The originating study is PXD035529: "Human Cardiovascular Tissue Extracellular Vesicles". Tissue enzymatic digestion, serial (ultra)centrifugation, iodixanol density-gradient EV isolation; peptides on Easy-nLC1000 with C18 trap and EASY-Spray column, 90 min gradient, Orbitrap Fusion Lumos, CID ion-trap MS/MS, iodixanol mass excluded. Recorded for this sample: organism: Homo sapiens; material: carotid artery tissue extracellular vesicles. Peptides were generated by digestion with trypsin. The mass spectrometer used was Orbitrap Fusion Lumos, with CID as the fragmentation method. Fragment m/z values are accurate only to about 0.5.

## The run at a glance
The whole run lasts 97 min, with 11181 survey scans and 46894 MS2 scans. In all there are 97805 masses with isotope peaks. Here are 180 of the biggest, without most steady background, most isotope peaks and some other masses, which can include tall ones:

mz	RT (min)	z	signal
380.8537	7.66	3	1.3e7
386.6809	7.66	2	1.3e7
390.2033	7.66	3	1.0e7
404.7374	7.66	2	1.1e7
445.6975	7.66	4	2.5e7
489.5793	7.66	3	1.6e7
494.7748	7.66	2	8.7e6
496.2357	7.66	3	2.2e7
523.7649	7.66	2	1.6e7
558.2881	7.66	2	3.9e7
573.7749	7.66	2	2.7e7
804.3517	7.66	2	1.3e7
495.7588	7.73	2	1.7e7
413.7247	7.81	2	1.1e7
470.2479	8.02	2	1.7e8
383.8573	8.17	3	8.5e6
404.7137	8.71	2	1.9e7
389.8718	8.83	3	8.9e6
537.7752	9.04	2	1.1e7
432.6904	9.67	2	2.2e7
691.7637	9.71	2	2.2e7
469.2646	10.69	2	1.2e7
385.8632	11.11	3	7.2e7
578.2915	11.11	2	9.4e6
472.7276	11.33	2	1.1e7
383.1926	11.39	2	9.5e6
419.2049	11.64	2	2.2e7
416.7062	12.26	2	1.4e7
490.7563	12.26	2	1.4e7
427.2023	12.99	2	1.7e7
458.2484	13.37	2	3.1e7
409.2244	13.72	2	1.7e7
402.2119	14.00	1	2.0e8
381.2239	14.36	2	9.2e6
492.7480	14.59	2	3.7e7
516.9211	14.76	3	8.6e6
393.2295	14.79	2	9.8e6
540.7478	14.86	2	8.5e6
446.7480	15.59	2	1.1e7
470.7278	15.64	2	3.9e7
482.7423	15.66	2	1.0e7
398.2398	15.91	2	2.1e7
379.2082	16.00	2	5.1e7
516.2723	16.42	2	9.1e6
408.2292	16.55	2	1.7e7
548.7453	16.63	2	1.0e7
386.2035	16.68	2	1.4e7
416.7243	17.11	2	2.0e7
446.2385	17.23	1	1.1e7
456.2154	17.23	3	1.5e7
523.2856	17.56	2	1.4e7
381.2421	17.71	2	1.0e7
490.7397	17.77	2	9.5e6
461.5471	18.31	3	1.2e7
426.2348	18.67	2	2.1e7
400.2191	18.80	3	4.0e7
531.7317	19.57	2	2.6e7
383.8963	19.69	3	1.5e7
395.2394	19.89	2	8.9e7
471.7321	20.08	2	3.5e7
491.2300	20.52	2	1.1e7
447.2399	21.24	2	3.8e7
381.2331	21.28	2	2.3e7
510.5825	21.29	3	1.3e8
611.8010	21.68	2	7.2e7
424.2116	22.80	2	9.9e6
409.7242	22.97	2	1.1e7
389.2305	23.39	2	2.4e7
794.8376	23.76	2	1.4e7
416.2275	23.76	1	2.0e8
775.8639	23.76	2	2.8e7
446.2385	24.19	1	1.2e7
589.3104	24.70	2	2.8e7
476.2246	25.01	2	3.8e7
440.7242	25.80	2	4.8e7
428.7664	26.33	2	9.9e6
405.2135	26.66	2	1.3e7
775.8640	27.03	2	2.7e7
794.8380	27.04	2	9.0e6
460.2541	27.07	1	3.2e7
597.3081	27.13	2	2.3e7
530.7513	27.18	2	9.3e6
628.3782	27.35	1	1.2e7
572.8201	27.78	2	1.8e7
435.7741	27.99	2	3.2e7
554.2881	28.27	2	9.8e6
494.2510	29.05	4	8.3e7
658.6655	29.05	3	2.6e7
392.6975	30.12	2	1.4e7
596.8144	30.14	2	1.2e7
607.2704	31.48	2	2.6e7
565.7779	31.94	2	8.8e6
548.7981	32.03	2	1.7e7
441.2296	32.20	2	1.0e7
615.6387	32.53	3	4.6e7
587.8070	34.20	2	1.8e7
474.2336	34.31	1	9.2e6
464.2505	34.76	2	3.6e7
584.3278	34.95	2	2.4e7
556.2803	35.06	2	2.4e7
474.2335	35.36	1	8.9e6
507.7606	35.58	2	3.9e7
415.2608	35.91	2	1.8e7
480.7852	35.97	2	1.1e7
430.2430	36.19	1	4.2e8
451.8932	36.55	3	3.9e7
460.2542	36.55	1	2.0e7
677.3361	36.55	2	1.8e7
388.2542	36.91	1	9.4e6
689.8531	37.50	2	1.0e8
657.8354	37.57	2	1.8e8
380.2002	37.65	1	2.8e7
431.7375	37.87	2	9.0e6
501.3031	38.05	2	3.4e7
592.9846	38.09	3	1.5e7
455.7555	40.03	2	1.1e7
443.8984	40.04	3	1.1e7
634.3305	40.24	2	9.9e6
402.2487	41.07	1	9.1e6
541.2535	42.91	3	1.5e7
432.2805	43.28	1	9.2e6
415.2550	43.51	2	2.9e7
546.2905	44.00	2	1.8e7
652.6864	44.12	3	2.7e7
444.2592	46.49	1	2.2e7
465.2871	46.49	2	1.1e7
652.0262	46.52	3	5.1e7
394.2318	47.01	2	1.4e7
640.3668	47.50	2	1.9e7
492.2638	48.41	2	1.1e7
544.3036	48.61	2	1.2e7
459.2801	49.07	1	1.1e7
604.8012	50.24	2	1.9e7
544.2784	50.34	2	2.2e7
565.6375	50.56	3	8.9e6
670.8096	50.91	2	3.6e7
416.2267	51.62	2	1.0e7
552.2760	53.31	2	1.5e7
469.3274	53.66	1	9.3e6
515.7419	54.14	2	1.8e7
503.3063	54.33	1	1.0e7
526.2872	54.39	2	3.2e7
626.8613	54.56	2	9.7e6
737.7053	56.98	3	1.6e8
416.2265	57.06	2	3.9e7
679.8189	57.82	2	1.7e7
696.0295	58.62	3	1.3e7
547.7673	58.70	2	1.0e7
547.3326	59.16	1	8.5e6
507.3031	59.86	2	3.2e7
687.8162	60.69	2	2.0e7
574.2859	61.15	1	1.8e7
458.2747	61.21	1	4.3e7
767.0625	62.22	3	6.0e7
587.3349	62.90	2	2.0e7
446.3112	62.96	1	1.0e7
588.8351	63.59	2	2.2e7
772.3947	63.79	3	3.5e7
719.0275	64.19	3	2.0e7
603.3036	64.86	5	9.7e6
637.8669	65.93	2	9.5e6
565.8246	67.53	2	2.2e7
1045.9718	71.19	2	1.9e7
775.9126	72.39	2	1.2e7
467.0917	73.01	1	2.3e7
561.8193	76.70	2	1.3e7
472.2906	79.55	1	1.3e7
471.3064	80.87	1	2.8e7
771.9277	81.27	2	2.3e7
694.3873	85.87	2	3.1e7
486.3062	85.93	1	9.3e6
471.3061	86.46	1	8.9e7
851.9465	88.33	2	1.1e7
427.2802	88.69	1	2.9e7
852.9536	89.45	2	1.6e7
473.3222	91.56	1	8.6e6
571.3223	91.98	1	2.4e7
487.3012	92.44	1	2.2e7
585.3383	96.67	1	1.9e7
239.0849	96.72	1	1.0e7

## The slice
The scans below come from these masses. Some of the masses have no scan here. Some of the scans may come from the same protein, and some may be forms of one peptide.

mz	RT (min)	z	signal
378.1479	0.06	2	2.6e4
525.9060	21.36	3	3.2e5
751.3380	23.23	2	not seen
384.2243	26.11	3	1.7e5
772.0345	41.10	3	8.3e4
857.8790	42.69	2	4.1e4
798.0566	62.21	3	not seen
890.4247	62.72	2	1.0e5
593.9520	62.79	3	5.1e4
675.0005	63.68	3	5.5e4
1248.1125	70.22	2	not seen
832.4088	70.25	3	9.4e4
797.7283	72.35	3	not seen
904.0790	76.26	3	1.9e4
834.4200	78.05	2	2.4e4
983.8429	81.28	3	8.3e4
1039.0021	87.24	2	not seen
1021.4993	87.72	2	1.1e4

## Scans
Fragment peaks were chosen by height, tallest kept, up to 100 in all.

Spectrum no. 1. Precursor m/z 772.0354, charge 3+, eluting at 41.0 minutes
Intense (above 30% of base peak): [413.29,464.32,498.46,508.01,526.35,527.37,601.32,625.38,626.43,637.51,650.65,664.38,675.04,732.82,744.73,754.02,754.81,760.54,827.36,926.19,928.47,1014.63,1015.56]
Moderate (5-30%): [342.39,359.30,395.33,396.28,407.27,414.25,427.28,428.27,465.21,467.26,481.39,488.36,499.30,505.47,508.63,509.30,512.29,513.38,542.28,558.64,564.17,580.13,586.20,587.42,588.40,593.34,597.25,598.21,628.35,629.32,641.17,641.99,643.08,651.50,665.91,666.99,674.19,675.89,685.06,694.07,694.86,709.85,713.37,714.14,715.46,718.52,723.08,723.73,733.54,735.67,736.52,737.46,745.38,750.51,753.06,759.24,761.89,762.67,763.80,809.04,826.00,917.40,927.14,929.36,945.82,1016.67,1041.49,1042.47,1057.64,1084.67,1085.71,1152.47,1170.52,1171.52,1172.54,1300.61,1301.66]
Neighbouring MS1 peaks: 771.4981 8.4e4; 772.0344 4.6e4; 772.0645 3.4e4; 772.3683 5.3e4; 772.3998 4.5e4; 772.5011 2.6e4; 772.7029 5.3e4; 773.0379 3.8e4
Putative peptide: LSVSGRDENSVELTM(+31.99)AEGPYK
ID confidence: 0.90
Other candidates: none in contention
From: Neutral alpha-glucosidase AB (GANAB, Q14697)
Fragment ions: y3 at 407.27, y4 at 464.32, y4 isotope at 465.21, y5 at 593.34, b12(2+) at 637.51, y6 at 664.38, b13(2+) at 694.07, b7 at 715.46, b14(2+) at 744.73, b15(2+) at 826.00, y7 at 827.36, b17(2+) at 926.19, y8 at 928.47, y8 isotope at 929.36, y9 at 1041.49, y9 isotope at 1042.47, y19(2+) at 1057.64, b20(2+) at 1084.67, y10 at 1170.52

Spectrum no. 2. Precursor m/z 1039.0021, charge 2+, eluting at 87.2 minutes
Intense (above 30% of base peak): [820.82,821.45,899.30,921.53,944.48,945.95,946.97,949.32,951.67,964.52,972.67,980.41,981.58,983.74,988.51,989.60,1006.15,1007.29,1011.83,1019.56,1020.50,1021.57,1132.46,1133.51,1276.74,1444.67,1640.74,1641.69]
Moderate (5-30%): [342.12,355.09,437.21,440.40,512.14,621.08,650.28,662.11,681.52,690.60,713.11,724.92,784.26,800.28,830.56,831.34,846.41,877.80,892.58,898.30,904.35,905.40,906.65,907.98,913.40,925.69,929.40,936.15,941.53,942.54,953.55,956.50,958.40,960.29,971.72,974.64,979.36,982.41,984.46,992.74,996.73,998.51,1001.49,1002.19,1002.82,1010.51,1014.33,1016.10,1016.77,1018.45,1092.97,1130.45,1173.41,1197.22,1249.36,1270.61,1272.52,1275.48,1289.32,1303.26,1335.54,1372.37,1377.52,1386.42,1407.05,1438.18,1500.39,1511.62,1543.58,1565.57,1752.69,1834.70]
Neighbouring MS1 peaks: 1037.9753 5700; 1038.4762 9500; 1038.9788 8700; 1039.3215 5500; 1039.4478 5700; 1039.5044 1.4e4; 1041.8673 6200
Putative peptide: TSFTPVGDVFELNFM(+31.99)NVK
ID confidence: 0.35
Other candidates: none in contention
From: Dolichyl-diphosphooligosaccharide--protein glycosyltransferase subunit 2 (RPN2, P04844), if the peptide is right
Fragment ions: y3-H2O at 342.12, b4 at 437.21, y6 at 784.26, y14(2+) at 820.82, b9 at 904.35, y17(2+) at 988.51, y9 at 1173.41, y10 at 1272.52, b12-H2O at 1275.48, y12 at 1444.67, y13 at 1543.58, y14 at 1640.74, y14 isotope at 1641.69

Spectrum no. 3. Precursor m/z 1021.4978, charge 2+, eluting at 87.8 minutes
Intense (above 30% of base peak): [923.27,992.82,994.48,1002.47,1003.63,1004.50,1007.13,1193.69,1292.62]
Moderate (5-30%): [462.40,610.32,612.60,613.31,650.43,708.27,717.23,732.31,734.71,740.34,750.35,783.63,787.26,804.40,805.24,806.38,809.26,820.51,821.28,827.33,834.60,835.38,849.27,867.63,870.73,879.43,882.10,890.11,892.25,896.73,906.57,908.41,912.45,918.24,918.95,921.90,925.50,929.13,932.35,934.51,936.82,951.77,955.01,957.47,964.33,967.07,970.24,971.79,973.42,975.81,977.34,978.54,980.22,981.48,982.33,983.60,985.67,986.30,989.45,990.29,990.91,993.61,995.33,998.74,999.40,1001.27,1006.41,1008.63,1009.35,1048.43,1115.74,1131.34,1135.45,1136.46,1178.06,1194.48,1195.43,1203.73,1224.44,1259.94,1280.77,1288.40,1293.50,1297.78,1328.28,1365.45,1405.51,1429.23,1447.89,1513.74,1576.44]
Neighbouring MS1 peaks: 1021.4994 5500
Putative peptide: APVDFGYVGIDSILEQM(+31.99)R
ID confidence: 0.85
Other candidates: none in contention
From: Septin-9 (SEPTIN9, Q9UHD8)
Fragment ions: y5 at 708.27, b7-H2O at 732.31, b7 at 750.35, y6-NH3 at 804.40, y6 or a8 at 821.28, b8 at 849.27, b9 at 906.57, y7 at 908.41, y8-NH3 at 1006.41, y9 at 1136.46, y10 at 1193.69, y11 at 1292.62, y11 isotope at 1293.50

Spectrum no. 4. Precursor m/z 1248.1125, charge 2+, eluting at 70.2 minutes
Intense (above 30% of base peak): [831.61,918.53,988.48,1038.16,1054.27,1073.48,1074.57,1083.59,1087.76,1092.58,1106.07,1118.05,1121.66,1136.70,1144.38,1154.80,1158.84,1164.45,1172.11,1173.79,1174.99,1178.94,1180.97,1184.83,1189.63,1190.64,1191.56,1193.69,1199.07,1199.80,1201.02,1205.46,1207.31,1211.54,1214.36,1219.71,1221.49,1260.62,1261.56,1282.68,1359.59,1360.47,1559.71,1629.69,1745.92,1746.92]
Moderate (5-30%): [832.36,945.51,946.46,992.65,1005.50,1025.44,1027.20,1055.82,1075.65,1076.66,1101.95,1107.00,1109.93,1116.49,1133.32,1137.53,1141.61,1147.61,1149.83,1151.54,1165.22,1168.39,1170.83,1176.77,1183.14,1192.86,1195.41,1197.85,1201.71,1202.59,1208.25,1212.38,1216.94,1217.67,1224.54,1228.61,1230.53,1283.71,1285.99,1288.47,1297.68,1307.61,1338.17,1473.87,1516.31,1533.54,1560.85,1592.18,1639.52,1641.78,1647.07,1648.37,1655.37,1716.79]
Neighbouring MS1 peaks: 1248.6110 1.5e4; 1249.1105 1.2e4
Putative peptide: VSNGAGTM(+31.99)SVSLVADENPFAQGALK
ID confidence: 0.35
Other candidates: none in contention
From: Gelsolin (GSN, P06396), if the peptide is right
Fragment ions: y8 at 831.61, y9 at 945.51, b11-H2O or y19(2+) at 1005.50, y10 at 1074.57, y10 isotope at 1075.65, b12 at 1136.70, b12 isotope at 1137.53, y11 at 1189.63, y11 isotope at 1190.64, b13-H2O at 1217.67, y12 at 1260.62, y12 isotope at 1261.56, y13 at 1359.59, y13 isotope at 1360.47, y15 at 1559.71, y15 isotope at 1560.85, y17 at 1745.92, y17 isotope at 1746.92

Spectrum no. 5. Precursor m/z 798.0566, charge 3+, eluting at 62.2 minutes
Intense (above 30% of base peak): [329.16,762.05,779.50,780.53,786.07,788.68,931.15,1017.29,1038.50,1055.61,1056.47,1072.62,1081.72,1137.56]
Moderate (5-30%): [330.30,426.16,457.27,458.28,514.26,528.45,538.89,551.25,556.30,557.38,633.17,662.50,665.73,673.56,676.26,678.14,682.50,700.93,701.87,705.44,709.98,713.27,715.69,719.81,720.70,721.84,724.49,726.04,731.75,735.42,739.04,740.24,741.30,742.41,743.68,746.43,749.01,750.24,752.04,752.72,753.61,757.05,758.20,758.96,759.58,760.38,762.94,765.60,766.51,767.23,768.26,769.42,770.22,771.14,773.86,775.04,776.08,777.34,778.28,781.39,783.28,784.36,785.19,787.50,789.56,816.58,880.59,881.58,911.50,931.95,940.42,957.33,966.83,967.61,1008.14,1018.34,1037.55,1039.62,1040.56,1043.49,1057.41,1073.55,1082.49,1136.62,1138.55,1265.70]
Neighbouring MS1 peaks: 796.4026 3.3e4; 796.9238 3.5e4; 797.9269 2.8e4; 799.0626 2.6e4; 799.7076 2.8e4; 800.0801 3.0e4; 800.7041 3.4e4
Putative peptide: TEETATEM(+31.99)LTSELQTQAHVIK
ID confidence: 0.30
Other candidates: none in contention
From: A-kinase anchor protein 12 (AKAP12, Q02952), if the peptide is right
Fragment ions: b5-H2O at 514.26, b6 at 633.17, y15(2+) at 880.59, y16(2+) at 931.15, y17(2+) at 966.83, y18(2+) or b18(2+) at 1017.29, y9 at 1037.55, b9 at 1038.50, b9 isotope at 1039.62, y19(2+) at 1081.72

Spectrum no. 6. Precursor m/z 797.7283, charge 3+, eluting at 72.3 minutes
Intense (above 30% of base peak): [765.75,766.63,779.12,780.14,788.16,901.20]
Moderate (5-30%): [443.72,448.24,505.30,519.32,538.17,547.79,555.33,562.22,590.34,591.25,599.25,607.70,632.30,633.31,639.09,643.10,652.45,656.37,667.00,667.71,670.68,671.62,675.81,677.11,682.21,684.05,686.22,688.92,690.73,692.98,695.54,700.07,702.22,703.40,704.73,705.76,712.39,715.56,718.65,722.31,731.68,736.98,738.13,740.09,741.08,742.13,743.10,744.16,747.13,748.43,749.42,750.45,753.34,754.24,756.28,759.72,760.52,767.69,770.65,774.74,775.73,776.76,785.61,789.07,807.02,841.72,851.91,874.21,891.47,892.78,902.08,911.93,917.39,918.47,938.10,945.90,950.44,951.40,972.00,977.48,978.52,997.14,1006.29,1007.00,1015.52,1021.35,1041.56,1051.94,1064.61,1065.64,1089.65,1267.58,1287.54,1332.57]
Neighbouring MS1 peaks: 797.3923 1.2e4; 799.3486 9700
Putative peptide: unidentified

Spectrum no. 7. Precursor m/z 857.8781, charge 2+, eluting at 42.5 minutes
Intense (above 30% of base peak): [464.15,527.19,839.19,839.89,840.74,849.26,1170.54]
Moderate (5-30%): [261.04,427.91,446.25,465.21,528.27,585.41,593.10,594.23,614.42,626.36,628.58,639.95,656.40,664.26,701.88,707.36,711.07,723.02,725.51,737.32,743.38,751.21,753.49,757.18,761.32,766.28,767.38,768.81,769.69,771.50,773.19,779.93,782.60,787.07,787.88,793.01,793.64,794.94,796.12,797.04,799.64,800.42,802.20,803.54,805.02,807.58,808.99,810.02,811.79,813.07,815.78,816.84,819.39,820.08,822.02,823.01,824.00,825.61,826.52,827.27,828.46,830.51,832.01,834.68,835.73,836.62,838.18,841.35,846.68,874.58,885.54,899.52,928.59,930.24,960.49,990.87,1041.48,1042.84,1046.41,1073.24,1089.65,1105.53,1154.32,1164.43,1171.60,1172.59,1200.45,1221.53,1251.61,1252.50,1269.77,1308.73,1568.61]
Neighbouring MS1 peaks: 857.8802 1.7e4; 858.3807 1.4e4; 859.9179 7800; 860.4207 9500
Compared with scan 1, the neutral mass is about 599.34 Da lighter. Recurring here: that scan's y4, y6, y8, y9 and y10.
Putative peptide: DENSVELTM(+31.99)AEGPYK
ID confidence: 0.90
Other candidates: none in contention
From: Neutral alpha-glucosidase AB (GANAB, Q14697)
Fragment ions: b4 at 446.25, y4 at 464.15, y4 isotope at 465.21, b5-H2O at 527.19, b6-H2O at 656.40, y6 at 664.26, y14(2+) at 800.42, parent-H2O(2+) at 849.26, y8 at 928.59, y9 at 1041.48, b10-NH3 at 1105.53, y10 at 1170.54, y10 isotope at 1171.60, b11 at 1251.61, b11 isotope at 1252.50, y11 at 1269.77, b12 at 1308.73, b14 at 1568.61

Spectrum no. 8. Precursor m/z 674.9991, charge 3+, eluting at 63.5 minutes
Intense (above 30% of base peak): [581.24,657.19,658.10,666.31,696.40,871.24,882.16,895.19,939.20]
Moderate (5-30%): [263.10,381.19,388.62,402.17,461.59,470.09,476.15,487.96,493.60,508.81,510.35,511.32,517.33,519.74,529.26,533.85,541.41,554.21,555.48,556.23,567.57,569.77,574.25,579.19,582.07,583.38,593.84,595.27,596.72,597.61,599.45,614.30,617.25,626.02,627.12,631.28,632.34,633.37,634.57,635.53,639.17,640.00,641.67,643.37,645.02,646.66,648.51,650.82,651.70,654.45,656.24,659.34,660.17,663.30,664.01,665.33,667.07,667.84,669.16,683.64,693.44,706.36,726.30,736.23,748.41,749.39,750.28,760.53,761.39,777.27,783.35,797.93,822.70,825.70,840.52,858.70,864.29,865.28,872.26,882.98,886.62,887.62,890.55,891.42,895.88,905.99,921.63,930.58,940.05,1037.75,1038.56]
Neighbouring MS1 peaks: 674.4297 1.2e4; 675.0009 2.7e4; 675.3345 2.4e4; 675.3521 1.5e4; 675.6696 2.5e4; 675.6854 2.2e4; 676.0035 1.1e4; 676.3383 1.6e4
Putative peptide: no peptide assigned

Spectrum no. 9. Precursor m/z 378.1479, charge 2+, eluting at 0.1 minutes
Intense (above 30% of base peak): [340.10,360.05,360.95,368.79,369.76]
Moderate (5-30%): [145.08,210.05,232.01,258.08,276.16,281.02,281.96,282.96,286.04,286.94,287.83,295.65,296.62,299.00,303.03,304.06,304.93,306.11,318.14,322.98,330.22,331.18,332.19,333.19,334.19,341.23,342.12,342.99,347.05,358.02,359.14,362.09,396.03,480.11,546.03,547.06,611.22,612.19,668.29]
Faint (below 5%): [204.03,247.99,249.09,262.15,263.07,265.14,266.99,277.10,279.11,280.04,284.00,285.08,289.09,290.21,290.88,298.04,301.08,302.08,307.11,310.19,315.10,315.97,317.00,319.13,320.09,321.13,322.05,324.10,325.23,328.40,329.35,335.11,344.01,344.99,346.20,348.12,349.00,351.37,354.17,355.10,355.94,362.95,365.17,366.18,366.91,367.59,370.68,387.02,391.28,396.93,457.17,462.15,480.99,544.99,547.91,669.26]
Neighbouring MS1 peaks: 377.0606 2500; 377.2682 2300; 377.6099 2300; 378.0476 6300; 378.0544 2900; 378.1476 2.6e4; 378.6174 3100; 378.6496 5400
Putative peptide: SGGM(+31.99)DEK
ID confidence: 0.85
Other candidates: none in contention
From: Leukocyte surface antigen CD47 (CD47, Q08722)
Fragment ions: b2 at 145.08, y2 at 276.16, b4-H2O at 347.05, parent-H2O(2+) at 368.79, y3 at 391.28, b5-H2O at 462.15, b5 at 480.11, b5 isotope at 480.99, y5 at 611.22, y5 isotope at 612.19, y6 at 668.29, y6 isotope at 669.26

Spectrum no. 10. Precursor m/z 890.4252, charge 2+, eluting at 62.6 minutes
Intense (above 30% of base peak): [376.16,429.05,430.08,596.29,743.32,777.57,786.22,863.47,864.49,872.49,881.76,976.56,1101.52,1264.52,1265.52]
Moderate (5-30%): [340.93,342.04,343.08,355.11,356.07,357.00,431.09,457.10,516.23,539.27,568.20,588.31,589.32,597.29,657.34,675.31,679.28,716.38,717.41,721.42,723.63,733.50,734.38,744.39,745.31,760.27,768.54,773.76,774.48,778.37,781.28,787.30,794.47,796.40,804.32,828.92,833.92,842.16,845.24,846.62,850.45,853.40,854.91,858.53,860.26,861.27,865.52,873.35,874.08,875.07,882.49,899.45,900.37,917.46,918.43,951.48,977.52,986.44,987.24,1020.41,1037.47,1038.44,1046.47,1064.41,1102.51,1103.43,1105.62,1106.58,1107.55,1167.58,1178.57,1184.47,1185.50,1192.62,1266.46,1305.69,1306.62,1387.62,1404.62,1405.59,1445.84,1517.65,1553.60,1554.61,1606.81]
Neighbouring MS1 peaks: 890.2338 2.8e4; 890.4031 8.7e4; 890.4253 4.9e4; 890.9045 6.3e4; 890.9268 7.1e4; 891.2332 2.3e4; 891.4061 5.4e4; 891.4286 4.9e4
Putative peptide: EDTESLEIFQNEVAR
ID confidence: 0.98
Other candidates: none in contention
From: Endoplasmic reticulum resident protein 44 (ERP44, Q9BS26)
Fragment ions: b4-H2O at 457.10, y5 at 588.31, y5 isotope at 589.32, b6-H2O at 657.34, b6 at 675.31, y6 at 716.38, y13(2+) at 768.54, b7 at 804.32, y7 at 863.47, y7 isotope at 864.49, parent-H2O(2+) at 881.76, b8-H2O at 899.45, b8 at 917.46, b8 isotope at 918.43, y8 at 976.56, y8 isotope at 977.52, b9-H2O at 1046.47, b9 at 1064.41, y9 at 1105.62, b10 at 1192.62, y11 at 1305.69, b11 at 1306.62, b13-NH3 at 1517.65

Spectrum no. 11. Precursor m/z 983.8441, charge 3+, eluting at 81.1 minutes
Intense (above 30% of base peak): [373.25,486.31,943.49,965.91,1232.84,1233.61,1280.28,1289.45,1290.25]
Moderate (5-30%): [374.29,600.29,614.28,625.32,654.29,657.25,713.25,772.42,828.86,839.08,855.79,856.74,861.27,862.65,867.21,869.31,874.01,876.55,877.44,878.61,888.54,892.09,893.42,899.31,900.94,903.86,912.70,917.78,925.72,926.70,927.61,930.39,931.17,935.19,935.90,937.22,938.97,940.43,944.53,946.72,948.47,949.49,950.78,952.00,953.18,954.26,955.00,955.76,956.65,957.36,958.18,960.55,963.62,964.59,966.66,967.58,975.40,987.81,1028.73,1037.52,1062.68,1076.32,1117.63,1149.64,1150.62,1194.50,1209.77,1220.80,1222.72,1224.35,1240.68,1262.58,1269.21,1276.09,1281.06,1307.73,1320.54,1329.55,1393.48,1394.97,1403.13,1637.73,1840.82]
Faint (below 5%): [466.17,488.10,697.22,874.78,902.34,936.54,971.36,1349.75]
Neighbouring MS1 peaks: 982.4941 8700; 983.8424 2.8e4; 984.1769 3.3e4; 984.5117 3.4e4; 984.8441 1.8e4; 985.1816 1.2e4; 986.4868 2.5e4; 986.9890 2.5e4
Putative peptide: AVDQSVLLM(+31.99)KPDAELSASSVYNLLPEK
ID confidence: 0.35
Other candidates: none in contention
From: Alpha-2-macroglobulin (A2M, P01023), if the peptide is right
Fragment ions: y3 at 373.25, y3 isotope at 374.29, y4 at 486.31, b6 at 600.29, b16-H2O(2+) at 856.74, y7 at 876.55, b17(2+) at 900.94, y26(3+) at 960.55, b20-H2O(2+) at 1028.73, b20(2+) at 1037.52, y9 or y19(2+) at 1062.68, b10 at 1117.63, y10 at 1149.64, y11 at 1220.80, b23(2+) at 1232.84, b24-H2O(2+) at 1280.28, b24(2+) at 1289.45, y12 at 1307.73

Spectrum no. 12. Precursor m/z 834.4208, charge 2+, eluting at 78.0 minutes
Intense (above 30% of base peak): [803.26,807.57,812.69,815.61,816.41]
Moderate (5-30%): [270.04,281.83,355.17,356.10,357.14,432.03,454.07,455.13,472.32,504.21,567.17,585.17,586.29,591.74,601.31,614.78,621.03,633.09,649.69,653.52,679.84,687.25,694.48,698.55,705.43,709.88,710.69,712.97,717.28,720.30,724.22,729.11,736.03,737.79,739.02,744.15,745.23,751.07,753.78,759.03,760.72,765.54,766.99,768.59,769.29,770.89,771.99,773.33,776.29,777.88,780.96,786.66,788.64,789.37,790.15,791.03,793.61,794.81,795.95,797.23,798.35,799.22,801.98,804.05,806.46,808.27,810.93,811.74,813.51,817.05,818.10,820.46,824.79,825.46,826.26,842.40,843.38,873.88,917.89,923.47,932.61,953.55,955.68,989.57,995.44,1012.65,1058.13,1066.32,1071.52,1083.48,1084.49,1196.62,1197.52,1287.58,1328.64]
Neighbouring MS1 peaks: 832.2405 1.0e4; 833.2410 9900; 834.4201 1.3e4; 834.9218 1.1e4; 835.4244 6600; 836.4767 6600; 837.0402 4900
Putative peptide: EDQVIQLM(+31.99)NAIFSK
ID confidence: 0.40
Other candidates: none in contention
From: Dolichyl-diphosphooligosaccharide--protein glycosyltransferase subunit 2 (RPN2, P04844), if the peptide is right
Fragment ions: b3-H2O at 355.17, b4-H2O at 454.07, b4 at 472.32, b5-H2O at 567.17, b5 at 585.17, b7-H2O at 808.27, y7 at 842.40, b8 at 989.57, y9 at 1083.48, y9 isotope at 1084.49, y10 at 1196.62, y10 isotope at 1197.52, b11 at 1287.58

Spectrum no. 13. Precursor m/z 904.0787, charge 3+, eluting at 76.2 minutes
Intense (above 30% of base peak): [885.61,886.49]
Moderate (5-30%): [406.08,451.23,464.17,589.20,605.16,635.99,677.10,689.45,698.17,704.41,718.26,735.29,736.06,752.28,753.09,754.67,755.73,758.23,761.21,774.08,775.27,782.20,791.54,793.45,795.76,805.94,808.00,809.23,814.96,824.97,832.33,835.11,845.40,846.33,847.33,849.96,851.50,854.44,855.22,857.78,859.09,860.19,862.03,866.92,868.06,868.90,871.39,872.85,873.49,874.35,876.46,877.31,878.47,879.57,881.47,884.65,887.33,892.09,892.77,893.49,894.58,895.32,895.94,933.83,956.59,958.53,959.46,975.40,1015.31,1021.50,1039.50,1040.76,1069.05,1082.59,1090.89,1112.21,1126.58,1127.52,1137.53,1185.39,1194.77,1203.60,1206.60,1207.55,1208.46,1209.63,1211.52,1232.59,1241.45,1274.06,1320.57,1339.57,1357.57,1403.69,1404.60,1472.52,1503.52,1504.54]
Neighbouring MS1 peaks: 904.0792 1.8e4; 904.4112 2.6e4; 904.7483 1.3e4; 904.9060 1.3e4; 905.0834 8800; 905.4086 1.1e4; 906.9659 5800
Putative peptide: AVEFQEAQAYADDNSLLFM(+31.99)ETSAK
ID confidence: 0.40
Other candidates: none in contention
From: Ras-related protein Rab-5C (RAB5C, P51148), if the peptide is right
Fragment ions: y6 at 698.17, b6 at 704.41, y13(2+) at 752.28, y7 at 845.40, y7 isotope at 846.33, b16-H2O(2+) at 868.06, b16(2+) at 877.31, b8-H2O at 885.61, b8-NH3 at 886.49, b8-NH3 isotope at 887.33, y8 at 958.53, y8 isotope at 959.46, b10 at 1137.53, b21(2+) at 1203.60, b11 at 1208.46

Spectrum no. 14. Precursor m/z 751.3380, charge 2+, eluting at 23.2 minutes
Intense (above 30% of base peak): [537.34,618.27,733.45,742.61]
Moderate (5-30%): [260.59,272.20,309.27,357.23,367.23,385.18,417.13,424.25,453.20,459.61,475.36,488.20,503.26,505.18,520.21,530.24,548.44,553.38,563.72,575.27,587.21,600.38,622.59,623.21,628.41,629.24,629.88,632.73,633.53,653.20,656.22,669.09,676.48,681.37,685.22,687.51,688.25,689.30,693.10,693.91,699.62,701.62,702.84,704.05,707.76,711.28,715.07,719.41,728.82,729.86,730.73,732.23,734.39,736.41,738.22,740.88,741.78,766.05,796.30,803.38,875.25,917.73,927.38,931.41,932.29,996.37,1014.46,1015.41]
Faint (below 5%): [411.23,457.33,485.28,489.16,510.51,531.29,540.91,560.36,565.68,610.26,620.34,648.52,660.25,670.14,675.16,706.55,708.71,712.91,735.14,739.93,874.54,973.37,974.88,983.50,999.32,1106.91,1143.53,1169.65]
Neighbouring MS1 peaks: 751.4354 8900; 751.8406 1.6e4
Putative peptide: EDPTQGADLSPDEK
ID confidence: 0.99
Other candidates: none in contention
From: A-kinase anchor protein 12 (AKAP12, Q02952)
Fragment ions: y4 at 488.20, y4 isotope at 489.16, y10(2+) at 530.24, y5 at 575.27, b6-H2O at 610.26, y12(2+) at 629.24, b7-H2O at 681.37, y6 at 688.25, parent-H2O(2+) at 742.61, b8-H2O at 796.30, y7 at 803.38, b9 at 927.38, y9 at 931.41, y9 isotope at 932.29, b10-H2O at 996.37, b10 at 1014.46, b10 isotope at 1015.41, y11-NH3 at 1143.53

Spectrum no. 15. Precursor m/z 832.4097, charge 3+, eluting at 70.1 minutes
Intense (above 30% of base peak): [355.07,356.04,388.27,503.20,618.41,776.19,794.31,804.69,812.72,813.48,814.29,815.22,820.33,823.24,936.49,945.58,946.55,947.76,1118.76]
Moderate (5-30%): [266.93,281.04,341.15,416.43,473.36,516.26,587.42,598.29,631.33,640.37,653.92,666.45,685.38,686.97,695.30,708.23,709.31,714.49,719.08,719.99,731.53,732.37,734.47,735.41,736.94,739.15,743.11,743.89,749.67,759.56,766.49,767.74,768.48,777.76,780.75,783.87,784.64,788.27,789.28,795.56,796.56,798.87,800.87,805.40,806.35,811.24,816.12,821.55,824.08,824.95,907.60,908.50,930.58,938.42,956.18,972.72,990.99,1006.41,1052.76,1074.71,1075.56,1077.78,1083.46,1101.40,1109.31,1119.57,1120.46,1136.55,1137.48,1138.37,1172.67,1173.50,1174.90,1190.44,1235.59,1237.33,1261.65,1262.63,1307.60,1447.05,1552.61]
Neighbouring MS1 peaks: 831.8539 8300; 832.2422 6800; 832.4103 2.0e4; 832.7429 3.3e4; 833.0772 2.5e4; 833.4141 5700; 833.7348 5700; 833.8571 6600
Putative peptide: VSNGAGTM(+31.99)SVSLVADENPFAQGALK
ID confidence: 0.35
Other candidates: none in contention
From: Gelsolin (GSN, P06396), if the peptide is right
Fragment ions: y4 at 388.27, y8(2+) at 416.43, y9(2+) at 473.36, y5 at 516.26, y6 at 587.42, b13(2+) at 618.41, b14(2+) at 653.92, y7 at 734.47, y14(2+) at 736.94, b16(2+) at 776.19, y15(2+) at 780.75, y8-H2O at 813.48, b9-NH3 at 820.33, b10 at 936.49, y9 at 945.58, y10 at 1074.71, y10 isotope at 1075.56, b23(2+) at 1118.76, b12 at 1136.55, y11-NH3 at 1172.67, y11-NH3 isotope at 1173.50, b13 at 1235.59

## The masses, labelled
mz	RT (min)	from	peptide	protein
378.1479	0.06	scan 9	SGGM(+31.99)DEK	CD47
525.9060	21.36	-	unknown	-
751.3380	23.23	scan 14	EDPTQGADLSPDEK	AKAP12
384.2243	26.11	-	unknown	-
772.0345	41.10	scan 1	LSVSGRDENSVELTM(+31.99)AEGPYK	GANAB
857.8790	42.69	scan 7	DENSVELTM(+31.99)AEGPYK	GANAB
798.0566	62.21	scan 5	TEETATEM(+31.99)LTSELQTQAHVIK (only a guess)	AKAP12, if the peptide is right
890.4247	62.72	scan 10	EDTESLEIFQNEVAR	ERP44
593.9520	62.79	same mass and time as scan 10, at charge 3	EDTESLEIFQNEVAR	ERP44
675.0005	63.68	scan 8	unknown	-
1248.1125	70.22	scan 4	VSNGAGTM(+31.99)SVSLVADENPFAQGALK (only a guess)	GSN, if the peptide is right
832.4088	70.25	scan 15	VSNGAGTM(+31.99)SVSLVADENPFAQGALK (only a guess)	GSN, if the peptide is right
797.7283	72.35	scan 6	unknown	-
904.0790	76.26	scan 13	AVEFQEAQAYADDNSLLFM(+31.99)ETSAK (only a guess)	RAB5C, if the peptide is right
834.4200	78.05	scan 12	EDQVIQLM(+31.99)NAIFSK (only a guess)	RPN2, if the peptide is right
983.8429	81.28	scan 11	AVDQSVLLM(+31.99)KPDAELSASSVYNLLPEK (only a guess)	A2M, if the peptide is right
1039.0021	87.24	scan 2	TSFTPVGDVFELNFM(+31.99)NVK (only a guess)	RPN2, if the peptide is right
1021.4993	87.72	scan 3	APVDFGYVGIDSILEQM(+31.99)R	SEPTIN9

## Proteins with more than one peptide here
- Scans 1 and 7: 2 peptides of Neutral alpha-glucosidase AB (GANAB, Q14697). These scans cover residues 128-148 of its 944 residues.